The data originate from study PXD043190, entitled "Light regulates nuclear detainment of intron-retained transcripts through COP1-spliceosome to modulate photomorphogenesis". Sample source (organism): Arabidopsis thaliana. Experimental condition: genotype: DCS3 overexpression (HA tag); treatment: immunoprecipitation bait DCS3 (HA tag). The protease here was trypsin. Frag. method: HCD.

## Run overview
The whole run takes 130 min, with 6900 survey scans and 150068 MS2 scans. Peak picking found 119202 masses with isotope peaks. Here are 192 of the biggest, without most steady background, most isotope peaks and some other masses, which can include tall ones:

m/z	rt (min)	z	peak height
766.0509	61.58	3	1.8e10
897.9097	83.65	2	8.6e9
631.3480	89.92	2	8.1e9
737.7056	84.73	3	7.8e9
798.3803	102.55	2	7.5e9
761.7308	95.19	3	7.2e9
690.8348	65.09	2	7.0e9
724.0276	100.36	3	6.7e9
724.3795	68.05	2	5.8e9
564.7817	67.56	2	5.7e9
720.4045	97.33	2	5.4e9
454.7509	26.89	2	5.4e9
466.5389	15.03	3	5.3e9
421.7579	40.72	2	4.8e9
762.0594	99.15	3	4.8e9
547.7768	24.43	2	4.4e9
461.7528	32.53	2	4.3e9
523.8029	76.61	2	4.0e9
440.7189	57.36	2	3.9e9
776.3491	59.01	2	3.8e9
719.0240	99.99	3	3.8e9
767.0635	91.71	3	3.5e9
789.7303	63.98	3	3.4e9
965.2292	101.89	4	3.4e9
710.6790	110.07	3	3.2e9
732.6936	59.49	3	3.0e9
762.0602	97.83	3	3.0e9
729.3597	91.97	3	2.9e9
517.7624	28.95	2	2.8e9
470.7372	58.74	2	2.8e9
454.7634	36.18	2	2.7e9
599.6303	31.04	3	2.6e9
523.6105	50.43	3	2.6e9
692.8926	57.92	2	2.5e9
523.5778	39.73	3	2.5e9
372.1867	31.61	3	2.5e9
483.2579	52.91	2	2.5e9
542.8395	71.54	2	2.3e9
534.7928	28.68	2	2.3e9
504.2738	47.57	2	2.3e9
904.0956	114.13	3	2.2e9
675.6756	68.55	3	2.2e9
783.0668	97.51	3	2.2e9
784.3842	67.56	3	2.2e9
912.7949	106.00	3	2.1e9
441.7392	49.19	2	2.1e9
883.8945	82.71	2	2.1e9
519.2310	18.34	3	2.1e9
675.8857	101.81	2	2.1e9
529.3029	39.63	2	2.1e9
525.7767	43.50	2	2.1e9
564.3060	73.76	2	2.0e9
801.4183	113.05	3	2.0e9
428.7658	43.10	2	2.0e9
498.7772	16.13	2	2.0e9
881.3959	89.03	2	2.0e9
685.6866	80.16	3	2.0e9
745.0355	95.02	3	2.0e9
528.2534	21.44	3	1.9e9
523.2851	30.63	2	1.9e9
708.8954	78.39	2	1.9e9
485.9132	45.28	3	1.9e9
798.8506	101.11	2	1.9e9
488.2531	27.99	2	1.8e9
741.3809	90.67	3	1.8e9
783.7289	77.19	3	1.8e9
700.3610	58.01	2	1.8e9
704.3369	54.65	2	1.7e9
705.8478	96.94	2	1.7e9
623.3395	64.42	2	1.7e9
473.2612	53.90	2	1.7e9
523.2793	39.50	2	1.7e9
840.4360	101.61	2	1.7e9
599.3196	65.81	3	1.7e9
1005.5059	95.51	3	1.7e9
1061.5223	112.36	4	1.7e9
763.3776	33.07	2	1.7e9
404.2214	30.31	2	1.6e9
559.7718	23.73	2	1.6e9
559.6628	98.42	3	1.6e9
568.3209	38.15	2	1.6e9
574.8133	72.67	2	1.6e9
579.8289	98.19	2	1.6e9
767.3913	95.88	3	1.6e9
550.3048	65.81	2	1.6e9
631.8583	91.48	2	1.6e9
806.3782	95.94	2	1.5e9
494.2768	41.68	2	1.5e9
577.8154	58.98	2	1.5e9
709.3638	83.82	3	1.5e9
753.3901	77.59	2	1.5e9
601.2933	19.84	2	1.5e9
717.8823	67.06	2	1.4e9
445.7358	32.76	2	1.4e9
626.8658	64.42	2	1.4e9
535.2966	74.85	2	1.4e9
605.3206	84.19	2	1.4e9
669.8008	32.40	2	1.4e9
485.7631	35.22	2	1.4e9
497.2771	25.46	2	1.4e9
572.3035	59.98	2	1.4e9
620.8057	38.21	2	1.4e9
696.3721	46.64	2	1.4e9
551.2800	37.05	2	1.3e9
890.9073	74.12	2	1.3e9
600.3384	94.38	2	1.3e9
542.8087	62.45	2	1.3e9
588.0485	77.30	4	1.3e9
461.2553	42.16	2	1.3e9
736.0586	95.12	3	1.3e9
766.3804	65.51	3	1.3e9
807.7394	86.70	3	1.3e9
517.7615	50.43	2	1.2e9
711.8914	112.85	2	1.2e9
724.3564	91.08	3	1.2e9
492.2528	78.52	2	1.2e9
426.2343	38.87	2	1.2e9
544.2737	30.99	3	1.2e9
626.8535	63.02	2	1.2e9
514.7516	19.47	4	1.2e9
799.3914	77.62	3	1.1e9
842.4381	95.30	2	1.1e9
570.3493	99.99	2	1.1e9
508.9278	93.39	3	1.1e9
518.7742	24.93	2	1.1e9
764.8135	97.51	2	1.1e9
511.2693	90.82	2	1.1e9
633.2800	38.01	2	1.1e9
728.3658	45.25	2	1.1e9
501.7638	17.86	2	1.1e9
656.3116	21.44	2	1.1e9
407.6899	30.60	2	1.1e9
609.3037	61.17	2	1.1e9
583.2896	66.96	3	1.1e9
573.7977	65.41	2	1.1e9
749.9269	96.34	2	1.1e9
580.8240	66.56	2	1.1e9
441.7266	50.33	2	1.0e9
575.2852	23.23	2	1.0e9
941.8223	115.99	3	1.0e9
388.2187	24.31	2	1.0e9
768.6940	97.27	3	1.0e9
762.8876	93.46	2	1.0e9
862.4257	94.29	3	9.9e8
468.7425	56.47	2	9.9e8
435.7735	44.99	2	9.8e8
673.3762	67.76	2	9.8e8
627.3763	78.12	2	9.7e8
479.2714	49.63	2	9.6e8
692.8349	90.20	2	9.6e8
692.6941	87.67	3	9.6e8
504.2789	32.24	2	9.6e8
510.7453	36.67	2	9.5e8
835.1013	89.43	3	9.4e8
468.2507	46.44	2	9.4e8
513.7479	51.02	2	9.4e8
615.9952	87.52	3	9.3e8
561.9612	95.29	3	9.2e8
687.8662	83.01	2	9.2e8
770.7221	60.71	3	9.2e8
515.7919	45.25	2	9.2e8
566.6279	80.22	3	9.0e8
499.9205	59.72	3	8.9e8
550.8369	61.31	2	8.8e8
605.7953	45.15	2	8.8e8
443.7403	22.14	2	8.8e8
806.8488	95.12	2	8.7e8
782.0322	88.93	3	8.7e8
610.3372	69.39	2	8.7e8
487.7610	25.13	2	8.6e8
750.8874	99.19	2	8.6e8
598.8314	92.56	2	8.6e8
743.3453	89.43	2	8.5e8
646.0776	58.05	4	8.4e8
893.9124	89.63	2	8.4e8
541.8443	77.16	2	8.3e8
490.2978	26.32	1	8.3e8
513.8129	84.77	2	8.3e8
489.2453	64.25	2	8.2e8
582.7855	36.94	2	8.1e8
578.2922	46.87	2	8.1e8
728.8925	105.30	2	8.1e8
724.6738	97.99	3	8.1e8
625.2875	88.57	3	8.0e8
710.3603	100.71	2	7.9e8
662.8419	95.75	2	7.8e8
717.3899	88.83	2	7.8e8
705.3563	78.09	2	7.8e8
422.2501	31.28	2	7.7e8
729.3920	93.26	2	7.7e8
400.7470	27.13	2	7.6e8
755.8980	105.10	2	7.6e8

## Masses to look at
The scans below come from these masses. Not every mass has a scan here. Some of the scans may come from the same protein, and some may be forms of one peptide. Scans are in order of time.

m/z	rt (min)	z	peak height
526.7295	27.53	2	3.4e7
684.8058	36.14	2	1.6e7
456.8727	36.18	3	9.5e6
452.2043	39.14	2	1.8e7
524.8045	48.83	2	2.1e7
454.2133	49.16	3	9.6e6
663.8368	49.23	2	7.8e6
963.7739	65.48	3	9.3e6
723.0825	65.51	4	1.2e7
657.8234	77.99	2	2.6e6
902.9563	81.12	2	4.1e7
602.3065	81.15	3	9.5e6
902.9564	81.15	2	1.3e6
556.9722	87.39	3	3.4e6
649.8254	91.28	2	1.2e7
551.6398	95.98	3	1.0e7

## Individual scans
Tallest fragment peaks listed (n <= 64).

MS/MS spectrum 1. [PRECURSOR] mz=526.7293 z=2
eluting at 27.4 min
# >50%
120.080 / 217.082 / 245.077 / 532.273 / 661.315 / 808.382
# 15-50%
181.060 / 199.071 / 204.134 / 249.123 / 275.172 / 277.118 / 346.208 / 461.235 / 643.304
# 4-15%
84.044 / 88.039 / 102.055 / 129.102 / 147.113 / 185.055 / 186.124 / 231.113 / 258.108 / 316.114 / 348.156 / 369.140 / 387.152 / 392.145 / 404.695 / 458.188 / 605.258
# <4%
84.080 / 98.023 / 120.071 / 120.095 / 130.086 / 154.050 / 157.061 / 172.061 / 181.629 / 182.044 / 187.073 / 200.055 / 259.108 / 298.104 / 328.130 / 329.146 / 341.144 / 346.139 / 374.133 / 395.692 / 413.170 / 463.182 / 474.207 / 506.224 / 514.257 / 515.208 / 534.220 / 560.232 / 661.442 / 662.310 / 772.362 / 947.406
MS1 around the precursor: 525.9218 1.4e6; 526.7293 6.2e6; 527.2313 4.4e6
Fragment ions:
217.082 a2
245.077 b2
532.273 y6
120.080 immonium F
808.382 y8
661.315 y7
275.172 y3
204.134 y2
346.208 y4
277.118 int EF
461.235 y5
249.123 int EF-CO
643.304 y7-H2O
102.055 immonium E
258.108 int ADA
129.102 y1-H2O
88.039 a1
84.044 immonium E-H2O
404.695 y8++
387.152 int EADA
147.113 y1
392.145 b3
186.124 y2-H2O
348.156 int FEA
316.114 int EAD
329.146 int ADAA
463.182 int FEAD
259.108 int EF-H2O
84.080 immonium K-NH3
298.104 int EAD-H2O
395.692 y8-H2O++
374.133 b3-H2O
130.086 y1-NH3
514.257 y6-H2O
187.073 int AD
Suggested sequence: DEFEADAAGK
Certainty: high
Runners-up: -
Source protein: Tetratricopeptide repeat (TPR)-like superfamily protein (AN1_LOCUS497, A0A654E862)

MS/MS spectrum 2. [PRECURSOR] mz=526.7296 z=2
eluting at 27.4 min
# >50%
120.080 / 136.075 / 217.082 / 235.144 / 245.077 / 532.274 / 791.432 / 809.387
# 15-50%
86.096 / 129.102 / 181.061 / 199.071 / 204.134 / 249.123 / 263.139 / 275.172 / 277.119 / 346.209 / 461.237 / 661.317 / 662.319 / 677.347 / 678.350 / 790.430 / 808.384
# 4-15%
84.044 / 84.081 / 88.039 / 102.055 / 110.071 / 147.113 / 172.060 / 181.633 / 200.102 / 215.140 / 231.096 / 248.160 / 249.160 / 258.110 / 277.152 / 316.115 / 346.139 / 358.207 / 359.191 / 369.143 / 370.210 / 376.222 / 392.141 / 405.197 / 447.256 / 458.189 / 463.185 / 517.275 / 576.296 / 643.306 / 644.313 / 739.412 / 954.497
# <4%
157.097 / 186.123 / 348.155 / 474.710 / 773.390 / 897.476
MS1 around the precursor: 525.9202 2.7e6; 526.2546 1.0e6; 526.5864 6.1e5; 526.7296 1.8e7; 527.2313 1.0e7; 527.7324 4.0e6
The same precursor as scan 1 and at about the same time. Shared peaks include scan 1's y1, y2, y3, y4, y5, y6, y7 and y8.
Fragment ions:
217.082 a2
245.077 b2
120.080 immonium F
532.274 y6
661.317 y7
204.134 y2
346.209 y4
808.384 y8
275.172 y3
129.102 y1-H2O
461.237 y5
102.055 immonium E
88.039 a1
84.044 immonium E-H2O
147.113 y1
643.306 y7-H2O
84.081 immonium K-NH3
258.110 int ADA
200.102 int AAG
463.185 int FEAD
316.115 int EAD
392.141 b3
186.123 y2-H2O
348.155 int FEA
Suggested sequence: DEFEADAAGK
Certainty: high
Runners-up: -
Source protein: Tetratricopeptide repeat (TPR)-like superfamily protein (AN1_LOCUS497, A0A654E862)
Probable co-eluting peptide: VYITEAQTK (2+, m/z 526.78): y2 248.160, b2 263.139, b3 376.222, y4 447.256, y5 576.296, b6 677.347, y7 790.430

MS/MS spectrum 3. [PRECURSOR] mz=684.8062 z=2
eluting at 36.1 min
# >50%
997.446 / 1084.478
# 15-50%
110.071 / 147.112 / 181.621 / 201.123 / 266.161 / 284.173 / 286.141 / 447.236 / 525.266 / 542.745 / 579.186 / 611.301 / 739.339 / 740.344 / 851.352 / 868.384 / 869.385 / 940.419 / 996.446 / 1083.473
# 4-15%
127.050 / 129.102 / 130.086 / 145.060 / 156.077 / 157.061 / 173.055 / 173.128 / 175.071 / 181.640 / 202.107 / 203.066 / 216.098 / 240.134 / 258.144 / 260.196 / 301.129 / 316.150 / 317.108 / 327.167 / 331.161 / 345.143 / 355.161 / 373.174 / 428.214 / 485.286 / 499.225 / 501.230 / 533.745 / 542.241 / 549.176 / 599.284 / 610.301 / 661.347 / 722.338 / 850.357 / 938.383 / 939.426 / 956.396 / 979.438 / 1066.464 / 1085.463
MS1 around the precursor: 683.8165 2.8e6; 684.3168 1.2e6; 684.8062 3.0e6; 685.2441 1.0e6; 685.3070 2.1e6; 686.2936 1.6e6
Fragment ions:
284.173 y2
266.161 y2-H2O
1083.473 y9
286.141 b3
868.384 y6
447.236 y3
996.446 y8
851.352 y6-NH3
147.112 y1
110.071 immonium H
739.339 y5
1066.464 y9-NH3
610.301 y4
373.174 b4
173.055 b2
145.060 a2
355.161 b4-H2O
939.426 y7
216.098 int SGA
130.086 y1-NH3
542.241 y9++
258.144 a3
129.102 y1-H2O
345.143 int SGAE
316.150 int DLS
501.230 b6
Suggested sequence: GDLSGAEEYYHK
Certainty: high
Runners-up: -
Source protein: Tetratricopeptide repeat (TPR)-like superfamily protein (AN1_LOCUS497, A0A654E862)

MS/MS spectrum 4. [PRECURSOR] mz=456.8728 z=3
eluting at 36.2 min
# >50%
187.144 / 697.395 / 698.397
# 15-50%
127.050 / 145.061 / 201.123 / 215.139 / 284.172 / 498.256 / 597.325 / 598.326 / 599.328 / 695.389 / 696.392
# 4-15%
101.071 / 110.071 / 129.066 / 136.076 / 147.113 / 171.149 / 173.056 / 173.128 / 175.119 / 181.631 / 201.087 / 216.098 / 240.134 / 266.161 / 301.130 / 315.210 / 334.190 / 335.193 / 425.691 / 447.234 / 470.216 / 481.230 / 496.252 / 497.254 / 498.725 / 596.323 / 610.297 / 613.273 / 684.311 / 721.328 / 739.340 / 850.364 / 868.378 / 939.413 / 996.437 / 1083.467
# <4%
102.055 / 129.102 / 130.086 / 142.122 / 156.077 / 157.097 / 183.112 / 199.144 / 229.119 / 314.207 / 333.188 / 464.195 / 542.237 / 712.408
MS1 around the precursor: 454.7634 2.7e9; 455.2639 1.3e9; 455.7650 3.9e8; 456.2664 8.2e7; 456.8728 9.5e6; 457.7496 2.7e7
Same neutral mass as scan 3, in a different charge state and at about the same time. Recurring here: scan 3's y3, y4, y5, y6, y7, y8, y9 and y9++.
Fragment ions:
145.061 a2
284.172 y2
739.340 y5
868.378 y6
610.297 y4
136.076 immonium Y
447.234 y3
110.071 immonium H
266.161 y2-H2O
498.725 y8++
425.691 y6-H2O++
173.056 b2
850.364 y6-H2O
939.413 y7
996.437 y8
721.328 y5-H2O
1083.467 y9
147.113 y1
470.216 y7++
102.055 immonium E
542.237 y9++
129.102 y1-H2O
130.086 y1-NH3
Suggested sequence: GDLSGAEEYYHK
Certainty: high
Runners-up: -
Source protein: Tetratricopeptide repeat (TPR)-like superfamily protein (AN1_LOCUS497, A0A654E862)

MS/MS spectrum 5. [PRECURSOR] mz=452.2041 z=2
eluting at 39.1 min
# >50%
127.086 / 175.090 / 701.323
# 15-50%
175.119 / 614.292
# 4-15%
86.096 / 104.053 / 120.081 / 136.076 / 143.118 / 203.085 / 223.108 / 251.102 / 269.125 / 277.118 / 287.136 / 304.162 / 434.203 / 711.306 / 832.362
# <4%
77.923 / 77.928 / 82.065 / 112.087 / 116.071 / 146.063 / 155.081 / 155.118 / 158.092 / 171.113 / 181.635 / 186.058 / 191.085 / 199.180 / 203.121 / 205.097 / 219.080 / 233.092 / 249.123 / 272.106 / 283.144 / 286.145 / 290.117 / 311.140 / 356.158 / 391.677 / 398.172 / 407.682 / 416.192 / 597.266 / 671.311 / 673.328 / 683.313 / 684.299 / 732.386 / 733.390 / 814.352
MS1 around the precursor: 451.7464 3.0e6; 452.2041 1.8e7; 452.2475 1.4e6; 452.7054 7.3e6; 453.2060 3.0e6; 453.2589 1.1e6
Fragment ions:
701.323 y5
175.090 a2
175.119 y1
614.292 y4
223.108 int SY-CO
104.053 immonium M
203.085 b2
434.203 y3-NH3
120.081 immonium F
251.102 int SY
277.118 int FE
287.136 y2-NH3
136.076 immonium Y
304.162 y2
832.362 y6
683.313 y5-H2O
398.172 int SYF
249.123 int FE-CO
158.092 y1-NH3
814.352 y6-H2O
290.117 b3
684.299 y5-NH3
272.106 b3-H2O
191.085 int MS-CO
219.080 int MS
283.144 int YF-CO
597.266 y4-NH3
407.682 y6-H2O++
112.087 immonium R-NH3
311.140 int YF
233.092 int SY-H2O
Suggested sequence: AMSYFER
Certainty: high
Runners-up: -
Source protein: Tetratricopeptide repeat (TPR)-like superfamily protein (AN1_LOCUS497, A0A654E862)

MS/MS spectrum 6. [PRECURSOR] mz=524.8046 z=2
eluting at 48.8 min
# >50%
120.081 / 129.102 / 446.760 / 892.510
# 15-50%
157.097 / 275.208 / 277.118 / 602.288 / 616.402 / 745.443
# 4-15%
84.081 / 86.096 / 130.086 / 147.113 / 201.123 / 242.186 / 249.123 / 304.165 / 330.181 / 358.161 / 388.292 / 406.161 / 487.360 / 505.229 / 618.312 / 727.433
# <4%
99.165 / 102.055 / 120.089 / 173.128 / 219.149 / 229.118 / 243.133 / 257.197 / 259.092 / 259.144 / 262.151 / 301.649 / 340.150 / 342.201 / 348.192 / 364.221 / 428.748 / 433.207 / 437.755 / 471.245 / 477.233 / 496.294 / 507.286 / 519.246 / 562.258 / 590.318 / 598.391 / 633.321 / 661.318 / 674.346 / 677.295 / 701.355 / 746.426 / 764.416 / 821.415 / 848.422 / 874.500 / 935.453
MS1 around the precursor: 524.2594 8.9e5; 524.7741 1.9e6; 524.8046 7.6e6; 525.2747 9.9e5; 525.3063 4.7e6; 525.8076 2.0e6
Fragment ions:
129.102 a2
120.081 immonium F
892.510 y7
446.760 y7++
745.443 y6
616.402 y5
157.097 b2
275.208 y2
277.118 int FE
249.123 int FE-CO
505.229 int VFEE
147.113 y1
406.161 int FEE
388.292 y3
487.360 y4
86.096 immonium L/I
242.186 int IK
84.081 immonium K-NH3
358.161 int EEV
304.165 b3
130.086 y1-NH3
727.433 y6-H2O
201.123 int EV-CO
257.197 y2-H2O
496.294 y8++
598.391 y5-H2O
661.318 b6
229.118 int EV
874.500 y7-H2O
471.245 int EEVI
364.221 y6-H2O++
259.092 int EE
433.207 b4
340.150 int EEV-H2O
437.755 y7-H2O++
342.201 int EVI
633.321 a6
102.055 immonium E
Suggested sequence: GVFEEVIKK
Certainty: high
Runners-up: -
Source protein: Tetratricopeptide repeat (TPR)-like superfamily protein (AN1_LOCUS497, A0A654E862)

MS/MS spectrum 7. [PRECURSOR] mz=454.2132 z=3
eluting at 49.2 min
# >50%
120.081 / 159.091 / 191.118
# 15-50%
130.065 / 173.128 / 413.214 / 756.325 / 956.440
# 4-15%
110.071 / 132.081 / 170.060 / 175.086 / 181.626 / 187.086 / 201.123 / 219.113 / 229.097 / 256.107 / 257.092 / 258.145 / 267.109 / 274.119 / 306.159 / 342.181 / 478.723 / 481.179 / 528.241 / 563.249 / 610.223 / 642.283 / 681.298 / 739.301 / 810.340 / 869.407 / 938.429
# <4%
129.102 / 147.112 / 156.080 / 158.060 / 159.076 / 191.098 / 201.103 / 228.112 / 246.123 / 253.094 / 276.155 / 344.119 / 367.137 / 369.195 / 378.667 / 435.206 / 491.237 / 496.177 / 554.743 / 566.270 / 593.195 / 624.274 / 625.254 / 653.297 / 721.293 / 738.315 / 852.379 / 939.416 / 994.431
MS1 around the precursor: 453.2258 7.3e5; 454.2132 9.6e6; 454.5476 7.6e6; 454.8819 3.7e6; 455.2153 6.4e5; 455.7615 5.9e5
Fragment ions:
120.081 immonium F
159.091 immonium W
191.118 a2
756.325 y6
173.128 int SI-CO
956.440 y8
413.214 y3
869.407 y7
642.283 y5
739.301 y6-NH3
563.249 y9-NH3++
110.071 immonium H
219.113 b2
481.179 int NNDH
267.109 int HE
274.119 int WS
528.241 y4
938.429 y8-H2O
256.107 y4-NH3++
258.145 y2-H2O
201.123 int SI
478.723 y8++
276.155 y2
378.667 y6++
129.102 y1-H2O
147.112 y1
939.416 y8-NH3
738.315 y6-H2O
246.123 int WS-CO
625.254 y5-NH3
852.379 y7-NH3
367.137 int NDH
253.094 int DH
435.206 y7++
201.103 b2-H2O
496.177 int NDHE
344.119 int NND
624.274 y5-H2O
Suggested sequence: AFWSINNDHEK
Certainty: high
Runners-up: -
Source protein: Tetratricopeptide repeat (TPR)-like superfamily protein (AN1_LOCUS497, A0A654E862)

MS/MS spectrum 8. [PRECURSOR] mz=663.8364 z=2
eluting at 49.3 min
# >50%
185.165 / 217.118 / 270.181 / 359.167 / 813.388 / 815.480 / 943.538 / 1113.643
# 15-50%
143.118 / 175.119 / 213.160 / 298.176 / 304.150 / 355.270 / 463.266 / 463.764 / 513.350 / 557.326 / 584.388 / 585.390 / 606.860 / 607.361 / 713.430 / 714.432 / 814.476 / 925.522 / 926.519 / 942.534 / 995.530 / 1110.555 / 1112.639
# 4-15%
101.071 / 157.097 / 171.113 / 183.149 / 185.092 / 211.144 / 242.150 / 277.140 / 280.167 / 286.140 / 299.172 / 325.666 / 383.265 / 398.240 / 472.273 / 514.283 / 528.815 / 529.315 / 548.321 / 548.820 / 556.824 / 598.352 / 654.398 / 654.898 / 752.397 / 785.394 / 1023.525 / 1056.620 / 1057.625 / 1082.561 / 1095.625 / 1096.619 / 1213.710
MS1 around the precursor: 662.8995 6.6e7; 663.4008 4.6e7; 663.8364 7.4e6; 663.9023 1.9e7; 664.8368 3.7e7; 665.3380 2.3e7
Fragment ions:
359.167 b3
217.118 y2
813.388 b7
304.150 y3
1110.555 b10
995.530 a9
1023.525 b9
785.394 a7
286.140 y3-H2O
1082.561 a10
325.666 b6++
514.283 y5
Suggested sequence: RSDPPPYPISPT
Certainty: medium
Runners-up: -
Source protein: hypothetical protein (At2g30710, A0A178VNP5), if the peptide is right

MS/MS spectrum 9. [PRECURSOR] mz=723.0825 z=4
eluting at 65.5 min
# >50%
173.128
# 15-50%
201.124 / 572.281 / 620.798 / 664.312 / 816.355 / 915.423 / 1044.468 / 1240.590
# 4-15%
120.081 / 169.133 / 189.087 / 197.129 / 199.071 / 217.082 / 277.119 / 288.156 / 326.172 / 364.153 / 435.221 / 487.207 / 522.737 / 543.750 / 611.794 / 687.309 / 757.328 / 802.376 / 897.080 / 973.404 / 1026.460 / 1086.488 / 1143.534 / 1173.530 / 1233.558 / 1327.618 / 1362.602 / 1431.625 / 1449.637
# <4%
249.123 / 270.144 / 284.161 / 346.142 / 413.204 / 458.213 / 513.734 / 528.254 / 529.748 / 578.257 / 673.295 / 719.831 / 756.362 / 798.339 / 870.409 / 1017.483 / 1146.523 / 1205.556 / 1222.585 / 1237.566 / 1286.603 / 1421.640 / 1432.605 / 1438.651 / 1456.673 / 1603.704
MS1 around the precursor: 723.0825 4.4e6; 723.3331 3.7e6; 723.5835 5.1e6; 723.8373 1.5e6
Fragment ions:
173.128 a2
620.798 y11++
1240.590 y11
1044.468 b10
201.124 b2
915.423 y8
816.355 y7
572.281 y5
664.312 y12++
120.081 immonium F
1143.534 y10
687.309 y6
169.133 int PV-CO
1327.618 y12
217.082 int SE
1026.460 b10-H2O
326.172 int PVE
277.119 int FE
189.087 int SE-CO
802.376 y14++
197.129 int PV
897.080 y24+++
364.153 int FES
435.221 y4
522.737 b10++
1173.530 b11
288.156 b3
611.794 y11-H2O++
199.071 int SE-H2O
1456.673 y13
249.123 int FE-CO
798.339 y7-H2O
346.142 int FES-H2O
719.831 y13-H2O++
458.213 y8++
413.204 int ESPV
1603.704 y14
270.144 b3-H2O
1286.603 b12
1222.585 y11-H2O
1438.651 y13-H2O
284.161 int SPV
513.734 b10-H2O++
578.257 b11-H2O++
Suggested sequence: SLSENDAGRNELFESPVEVEDHNSSK
Certainty: high
Runners-up: -
Source protein: hypothetical protein (At2g30710, A0A178VNP5)

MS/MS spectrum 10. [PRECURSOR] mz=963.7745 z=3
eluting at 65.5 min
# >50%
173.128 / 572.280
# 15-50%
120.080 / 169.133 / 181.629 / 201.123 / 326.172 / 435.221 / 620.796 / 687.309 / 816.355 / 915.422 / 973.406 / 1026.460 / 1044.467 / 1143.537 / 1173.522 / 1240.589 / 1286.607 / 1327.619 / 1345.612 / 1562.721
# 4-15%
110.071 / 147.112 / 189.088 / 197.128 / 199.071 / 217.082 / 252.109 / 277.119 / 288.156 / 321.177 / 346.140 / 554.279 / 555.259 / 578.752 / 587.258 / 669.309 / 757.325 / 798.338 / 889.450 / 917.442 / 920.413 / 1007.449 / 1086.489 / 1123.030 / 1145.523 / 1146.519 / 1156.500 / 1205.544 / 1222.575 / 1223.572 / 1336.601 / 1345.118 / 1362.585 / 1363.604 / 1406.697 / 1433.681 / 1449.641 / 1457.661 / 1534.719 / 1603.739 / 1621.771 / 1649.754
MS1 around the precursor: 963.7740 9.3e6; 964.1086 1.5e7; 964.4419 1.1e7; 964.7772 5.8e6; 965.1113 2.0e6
Same neutral mass as scan 9, in a different charge state and at about the same time. Recurring here: scan 9's y6, y7, y8, y10, y11, y11++, y12 and y14.
Fragment ions:
173.128 a2
572.280 y5
1044.467 b10
1240.589 y11
915.422 y8
1173.522 b11
201.123 b2
120.080 immonium F
816.355 y7
1286.607 b12
169.133 int PV-CO
1327.619 y12
687.309 y6
1562.721 b14
620.796 y11++
435.221 y4
1143.537 y10
1345.612 y24++ isotope
326.172 int PVE
1026.460 b10-H2O
1649.754 b15
197.128 int PV
217.082 int SE
1433.681 b13
1146.519 a11 isotope
1223.572 y11-NH3
798.338 y7-H2O
277.119 int FE
1603.739 y14
288.156 b3
1222.575 y11-H2O
1534.719 a14
587.258 b11++
1145.523 a11
189.088 int SE-CO
669.309 y6-H2O
1363.604 b25-NH3++
110.071 immonium H
199.071 int SE-H2O
1345.118 y24++
252.109 int HN
578.752 b11-NH3++
1336.601 y24-NH3++
321.177 y3
555.259 y5-NH3
554.279 y5-H2O
1156.500 b11-NH3
147.112 y1
Suggested sequence: SLSENDAGRNELFESPVEVEDHNSSK
Certainty: high
Runners-up: -
Source protein: hypothetical protein (At2g30710, A0A178VNP5)

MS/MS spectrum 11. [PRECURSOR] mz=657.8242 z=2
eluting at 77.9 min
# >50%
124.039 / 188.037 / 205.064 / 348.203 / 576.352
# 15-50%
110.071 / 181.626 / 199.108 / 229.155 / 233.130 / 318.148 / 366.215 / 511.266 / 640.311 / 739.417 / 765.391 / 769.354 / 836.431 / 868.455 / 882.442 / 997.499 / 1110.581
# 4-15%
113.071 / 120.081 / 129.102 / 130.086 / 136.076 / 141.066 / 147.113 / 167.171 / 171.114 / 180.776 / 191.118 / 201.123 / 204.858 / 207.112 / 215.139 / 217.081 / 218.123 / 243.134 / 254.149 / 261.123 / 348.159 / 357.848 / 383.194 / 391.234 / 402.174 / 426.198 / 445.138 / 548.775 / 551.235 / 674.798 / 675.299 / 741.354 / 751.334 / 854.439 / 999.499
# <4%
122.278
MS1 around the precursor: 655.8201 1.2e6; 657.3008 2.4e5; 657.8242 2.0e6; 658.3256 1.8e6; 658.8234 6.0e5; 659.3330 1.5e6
Fragment ions:
205.064 b2
348.203 y3-H2O
576.352 y5
366.215 y3
997.499 y8
229.155 y2
110.071 immonium H
1110.581 y9
739.417 y6
318.148 b3
511.266 int YPLH
868.455 y7
383.194 b4-CH4SO
675.299 b6-CH4SO
141.066 b2-CH4SO
254.149 b3-CH4SO
136.076 immonium Y
Suggested sequence: GM[Oxidation]LEEYPLHPL
Certainty: high
Runners-up: -
Source protein: Tetratricopeptide repeat (TPR)-like superfamily protein (AN1_LOCUS497, A0A654E862)

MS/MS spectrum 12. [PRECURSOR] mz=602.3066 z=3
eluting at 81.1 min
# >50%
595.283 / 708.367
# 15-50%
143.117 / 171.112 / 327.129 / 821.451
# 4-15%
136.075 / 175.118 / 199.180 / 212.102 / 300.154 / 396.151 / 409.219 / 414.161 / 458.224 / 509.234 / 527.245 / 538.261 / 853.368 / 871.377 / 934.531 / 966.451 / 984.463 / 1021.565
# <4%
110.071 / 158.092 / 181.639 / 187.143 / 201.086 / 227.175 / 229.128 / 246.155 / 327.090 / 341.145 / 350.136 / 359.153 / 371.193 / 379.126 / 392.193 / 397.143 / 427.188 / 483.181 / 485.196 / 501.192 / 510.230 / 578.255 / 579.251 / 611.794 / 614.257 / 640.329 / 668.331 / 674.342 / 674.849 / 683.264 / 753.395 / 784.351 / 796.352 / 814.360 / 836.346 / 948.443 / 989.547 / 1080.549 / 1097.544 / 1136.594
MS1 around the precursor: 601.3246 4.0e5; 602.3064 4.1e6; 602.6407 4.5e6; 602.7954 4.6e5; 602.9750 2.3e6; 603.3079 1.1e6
Fragment ions:
595.283 y5
708.367 y6
821.451 y7
143.117 a2
171.112 b2
327.129 int PND
409.219 y3
414.161 int SPND
175.118 y1
300.154 b3
538.261 y4
199.180 int II-CO
871.377 b9
984.463 b10
853.368 b9-H2O
934.531 y8
136.075 immonium Y
966.451 b10-H2O
458.224 b5
212.102 int PN
527.245 int PNDSI
1021.565 y9
371.193 b4
674.849 y12++ isotope
227.175 int II
246.155 y2
392.193 y3-NH3
350.136 int GEY
578.255 y5-NH3
640.329 int PNDSII
229.128 y2-NH3
1136.594 y10
784.351 b8
1097.544 b11
674.342 y12++
201.086 int EA
158.092 y1-NH3
Suggested sequence: AVEASPNDSIILGEYAR
Certainty: high
Runners-up: -
Source protein: Tetratricopeptide repeat (TPR)-like superfamily protein (AN1_LOCUS497, A0A654E862)

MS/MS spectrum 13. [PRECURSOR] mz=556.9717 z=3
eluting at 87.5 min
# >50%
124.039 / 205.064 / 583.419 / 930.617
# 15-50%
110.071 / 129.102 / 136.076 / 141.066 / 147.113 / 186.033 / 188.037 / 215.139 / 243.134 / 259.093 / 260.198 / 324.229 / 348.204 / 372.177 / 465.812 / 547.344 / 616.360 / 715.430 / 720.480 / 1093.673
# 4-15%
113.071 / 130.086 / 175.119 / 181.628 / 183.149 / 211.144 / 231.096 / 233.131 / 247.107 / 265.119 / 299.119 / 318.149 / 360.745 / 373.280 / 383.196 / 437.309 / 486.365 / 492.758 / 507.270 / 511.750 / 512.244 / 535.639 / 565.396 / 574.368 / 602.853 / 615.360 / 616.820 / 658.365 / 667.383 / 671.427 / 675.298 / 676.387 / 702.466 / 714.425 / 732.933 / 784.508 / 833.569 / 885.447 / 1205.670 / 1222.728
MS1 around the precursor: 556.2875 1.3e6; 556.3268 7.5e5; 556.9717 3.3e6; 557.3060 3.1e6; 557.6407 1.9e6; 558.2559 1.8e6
Compared with scan 11, this peptide measures about 354.26 Da heavier. Recurring here: that scan's b2 and b3. Shifted by that mass: scan 11's y2 to 583.419 (y5 here), y3 to 720.480 (y6 here), y5 to 930.617 (y8 here), y6 to 1093.673 (y9 here), y7 to 1222.728 (y10 here).
Fragment ions:
930.617 y8
583.419 y5
205.064 b2
243.134 int LE
465.812 y8++
372.177 int LEE
110.071 immonium H
136.076 immonium Y
141.066 b2-CH4SO
547.344 y9++
720.480 y6
324.229 int PLL
147.113 y1
215.139 int LE-CO
259.093 int EE
1093.673 y9
348.204 int PLH
129.102 y1-H2O
260.198 y2
211.144 int PL
602.853 y10-H2O++
183.149 int PL-CO
130.086 y1-NH3
535.639 precursor-CH4SO+++
667.383 y11-H2O++
671.427 int PLHPLL
675.298 b6-CH4SO
360.745 y6++
1222.728 y10
833.569 y7
318.149 b3
732.933 y12++
676.387 y11++
383.196 b4-CH4SO
486.365 y4
373.280 y3
231.096 int EE-CO
Suggested sequence: GM[Oxidation]LEEYPLHPLLLK
Certainty: high
Runners-up: -
Source protein: Tetratricopeptide repeat (TPR)-like superfamily protein (AN1_LOCUS497, A0A654E862)

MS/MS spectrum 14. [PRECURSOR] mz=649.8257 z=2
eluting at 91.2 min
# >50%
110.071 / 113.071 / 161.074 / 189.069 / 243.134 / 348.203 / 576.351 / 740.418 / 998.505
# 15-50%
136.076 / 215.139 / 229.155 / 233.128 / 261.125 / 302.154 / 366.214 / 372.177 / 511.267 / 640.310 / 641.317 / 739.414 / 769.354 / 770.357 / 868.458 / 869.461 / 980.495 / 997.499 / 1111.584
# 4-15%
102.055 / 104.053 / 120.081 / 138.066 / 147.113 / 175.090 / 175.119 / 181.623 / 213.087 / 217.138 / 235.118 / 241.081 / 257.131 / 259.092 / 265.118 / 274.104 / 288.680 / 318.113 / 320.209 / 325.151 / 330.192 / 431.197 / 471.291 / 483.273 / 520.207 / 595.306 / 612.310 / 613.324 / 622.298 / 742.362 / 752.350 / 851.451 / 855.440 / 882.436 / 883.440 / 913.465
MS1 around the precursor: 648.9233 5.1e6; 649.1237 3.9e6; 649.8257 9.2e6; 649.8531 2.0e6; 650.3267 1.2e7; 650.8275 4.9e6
Against scan 11, the neutral mass is about 16.00 Da lighter. Shared peaks include that scan's y2, y3, y5, y6, y7 and y8. Shifted by that mass: that scan's b2 to 189.069, b3 to 302.154.
Fragment ions:
348.203 y3-H2O
576.351 y5
189.069 b2
161.074 a2
110.071 immonium H
366.214 y3
229.155 y2
511.267 int YPLH
641.317 precursor-NH3++
302.154 b3
739.414 y6
136.076 immonium Y
997.499 y8
372.177 int LEE
868.458 y7
612.310 y10-H2O++
431.197 b4
102.055 immonium E
104.053 immonium M
288.680 y5++
Suggested sequence: GMLEEYPLHPL
Certainty: high
Runners-up: -
Source protein: Tetratricopeptide repeat (TPR)-like superfamily protein (AN1_LOCUS497, A0A654E862)

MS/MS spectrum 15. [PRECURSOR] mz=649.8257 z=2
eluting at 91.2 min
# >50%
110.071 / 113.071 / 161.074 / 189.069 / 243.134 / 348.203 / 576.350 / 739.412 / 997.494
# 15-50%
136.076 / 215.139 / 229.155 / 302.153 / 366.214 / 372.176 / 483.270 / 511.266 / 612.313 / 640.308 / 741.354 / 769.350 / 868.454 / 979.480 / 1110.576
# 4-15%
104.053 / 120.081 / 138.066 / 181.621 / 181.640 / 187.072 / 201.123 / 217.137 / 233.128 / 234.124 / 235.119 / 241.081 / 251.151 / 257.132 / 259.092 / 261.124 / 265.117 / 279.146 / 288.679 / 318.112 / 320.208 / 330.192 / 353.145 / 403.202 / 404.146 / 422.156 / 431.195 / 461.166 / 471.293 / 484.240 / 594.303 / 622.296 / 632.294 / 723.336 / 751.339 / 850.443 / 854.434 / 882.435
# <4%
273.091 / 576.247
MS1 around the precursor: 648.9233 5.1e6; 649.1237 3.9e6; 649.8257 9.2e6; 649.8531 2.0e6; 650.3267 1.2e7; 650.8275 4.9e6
The same precursor as scan 14 and at about the same time. Recurring here: that scan's b4, y2, y3, y5, y5++, y6, y7 and y8.
Fragment ions:
576.350 y5
348.203 y3-H2O
189.069 b2
161.074 a2
739.412 y6
243.134 int LE
110.071 immonium H
997.494 y8
366.214 y3
868.454 y7
511.266 int YPLH
229.155 y2
215.139 int LE-CO
302.153 b3
372.176 int LEE
136.076 immonium Y
612.313 y10-H2O++
1110.576 y9
979.480 y8-H2O
850.443 y7-H2O
259.092 int EE
233.128 int YP-CO
288.679 y5++
261.124 int YP
431.195 b4
235.119 int HP
251.151 int LH
403.202 a4
422.156 int EEY
104.053 immonium M
241.081 int EE-H2O
404.146 int EEY-H2O
Suggested sequence: GMLEEYPLHPL
Certainty: high
Runners-up: -
Source protein: Tetratricopeptide repeat (TPR)-like superfamily protein (AN1_LOCUS497, A0A654E862)

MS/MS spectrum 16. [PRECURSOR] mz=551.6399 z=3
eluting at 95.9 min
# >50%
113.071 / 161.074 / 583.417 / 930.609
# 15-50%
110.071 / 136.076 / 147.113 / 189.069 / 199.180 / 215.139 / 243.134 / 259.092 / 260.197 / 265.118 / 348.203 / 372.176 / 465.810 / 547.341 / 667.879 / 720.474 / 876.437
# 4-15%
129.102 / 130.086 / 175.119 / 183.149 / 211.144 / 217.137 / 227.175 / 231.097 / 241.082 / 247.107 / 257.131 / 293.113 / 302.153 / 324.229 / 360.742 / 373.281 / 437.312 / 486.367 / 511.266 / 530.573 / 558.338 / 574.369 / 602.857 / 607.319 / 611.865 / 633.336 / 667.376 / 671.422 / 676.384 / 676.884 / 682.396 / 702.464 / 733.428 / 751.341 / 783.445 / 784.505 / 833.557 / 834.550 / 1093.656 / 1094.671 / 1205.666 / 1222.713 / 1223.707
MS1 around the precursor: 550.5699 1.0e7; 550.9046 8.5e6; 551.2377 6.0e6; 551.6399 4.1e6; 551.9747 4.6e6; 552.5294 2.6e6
Relative to scan 13, the neutral mass is about 16.00 Da lighter. Recurring here: scan 13's y6, y6++, y7, y8, y8++, y9++, y10 and y11++. Shifted by that mass: that scan's b2 to 189.069, b3 to 302.153.
Fragment ions:
930.609 y8
583.417 y5
161.074 a2
243.134 int LE
465.810 y8++
215.139 int LE-CO
189.069 b2
259.092 int EE
136.076 immonium Y
720.474 y6
547.341 y9++
372.176 int LEE
265.118 int EY-CO
147.113 y1
110.071 immonium H
348.203 int PLH
260.197 y2
667.879 y11-H2O++ isotope
199.180 int LL-CO
129.102 y1-H2O
130.086 y1-NH3
324.229 int PLL
667.376 y11-H2O++
231.097 int EE-CO
211.144 int PL
676.884 y11++ isotope
833.557 y7
360.742 y6++
183.149 int PL-CO
671.422 int PLHPLL
241.082 int EE-H2O
302.153 b3
602.857 y10-H2O++
373.281 y3
676.384 y11++
1223.707 y10 isotope
1222.713 y10
293.113 int EY
437.312 int PLLL
558.338 int PLHPL
486.367 y4
227.175 int LL
611.865 y10++
511.266 int YPLH
Suggested sequence: GMLEEYPLHPLLLK
Certainty: high
Runners-up: -
Source protein: Tetratricopeptide repeat (TPR)-like superfamily protein (AN1_LOCUS497, A0A654E862)

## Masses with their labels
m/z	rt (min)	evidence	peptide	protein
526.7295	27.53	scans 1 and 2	DEFEADAAGK	Tetratricopeptide repeat (TPR)-like superfamily protein (A0A654E862)
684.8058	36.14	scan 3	GDLSGAEEYYHK	Tetratricopeptide repeat (TPR)-like superfamily protein (A0A654E862)
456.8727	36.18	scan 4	GDLSGAEEYYHK	Tetratricopeptide repeat (TPR)-like superfamily protein (A0A654E862)
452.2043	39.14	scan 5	AMSYFER	Tetratricopeptide repeat (TPR)-like superfamily protein (A0A654E862)
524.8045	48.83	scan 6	GVFEEVIKK	Tetratricopeptide repeat (TPR)-like superfamily protein (A0A654E862)
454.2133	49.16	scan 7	AFWSINNDHEK	Tetratricopeptide repeat (TPR)-like superfamily protein (A0A654E862)
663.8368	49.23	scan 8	RSDPPPYPISPT (uncertain)	hypothetical protein (A0A178VNP5), if the peptide is right
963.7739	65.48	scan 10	SLSENDAGRNELFESPVEVEDHNSSK	hypothetical protein (A0A178VNP5)
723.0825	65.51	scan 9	SLSENDAGRNELFESPVEVEDHNSSK	hypothetical protein (A0A178VNP5)
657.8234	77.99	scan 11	GM[Oxidation]LEEYPLHPL	Tetratricopeptide repeat (TPR)-like superfamily protein (A0A654E862)
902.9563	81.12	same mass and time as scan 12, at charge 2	AVEASPNDSIILGEYAR	Tetratricopeptide repeat (TPR)-like superfamily protein (A0A654E862)
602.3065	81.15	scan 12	AVEASPNDSIILGEYAR	Tetratricopeptide repeat (TPR)-like superfamily protein (A0A654E862)
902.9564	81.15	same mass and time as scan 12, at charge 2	AVEASPNDSIILGEYAR	Tetratricopeptide repeat (TPR)-like superfamily protein (A0A654E862)
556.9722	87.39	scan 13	GM[Oxidation]LEEYPLHPLLLK	Tetratricopeptide repeat (TPR)-like superfamily protein (A0A654E862)
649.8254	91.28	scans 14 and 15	GMLEEYPLHPL	Tetratricopeptide repeat (TPR)-like superfamily protein (A0A654E862)
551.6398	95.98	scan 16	GMLEEYPLHPLLLK	Tetratricopeptide repeat (TPR)-like superfamily protein (A0A654E862)

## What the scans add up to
- Scans 1, 2, 3, 4, 5, 6, 7, 11, 12, 13, 14, 15 and 16: 8 peptides of Tetratricopeptide repeat (TPR)-like superfamily protein (AN1_LOCUS497, A0A654E862). These scans cover residues 62-70, 127-140, 150-161, 190-196, 245-254, 274-284 and 292-308 of its 315 residues.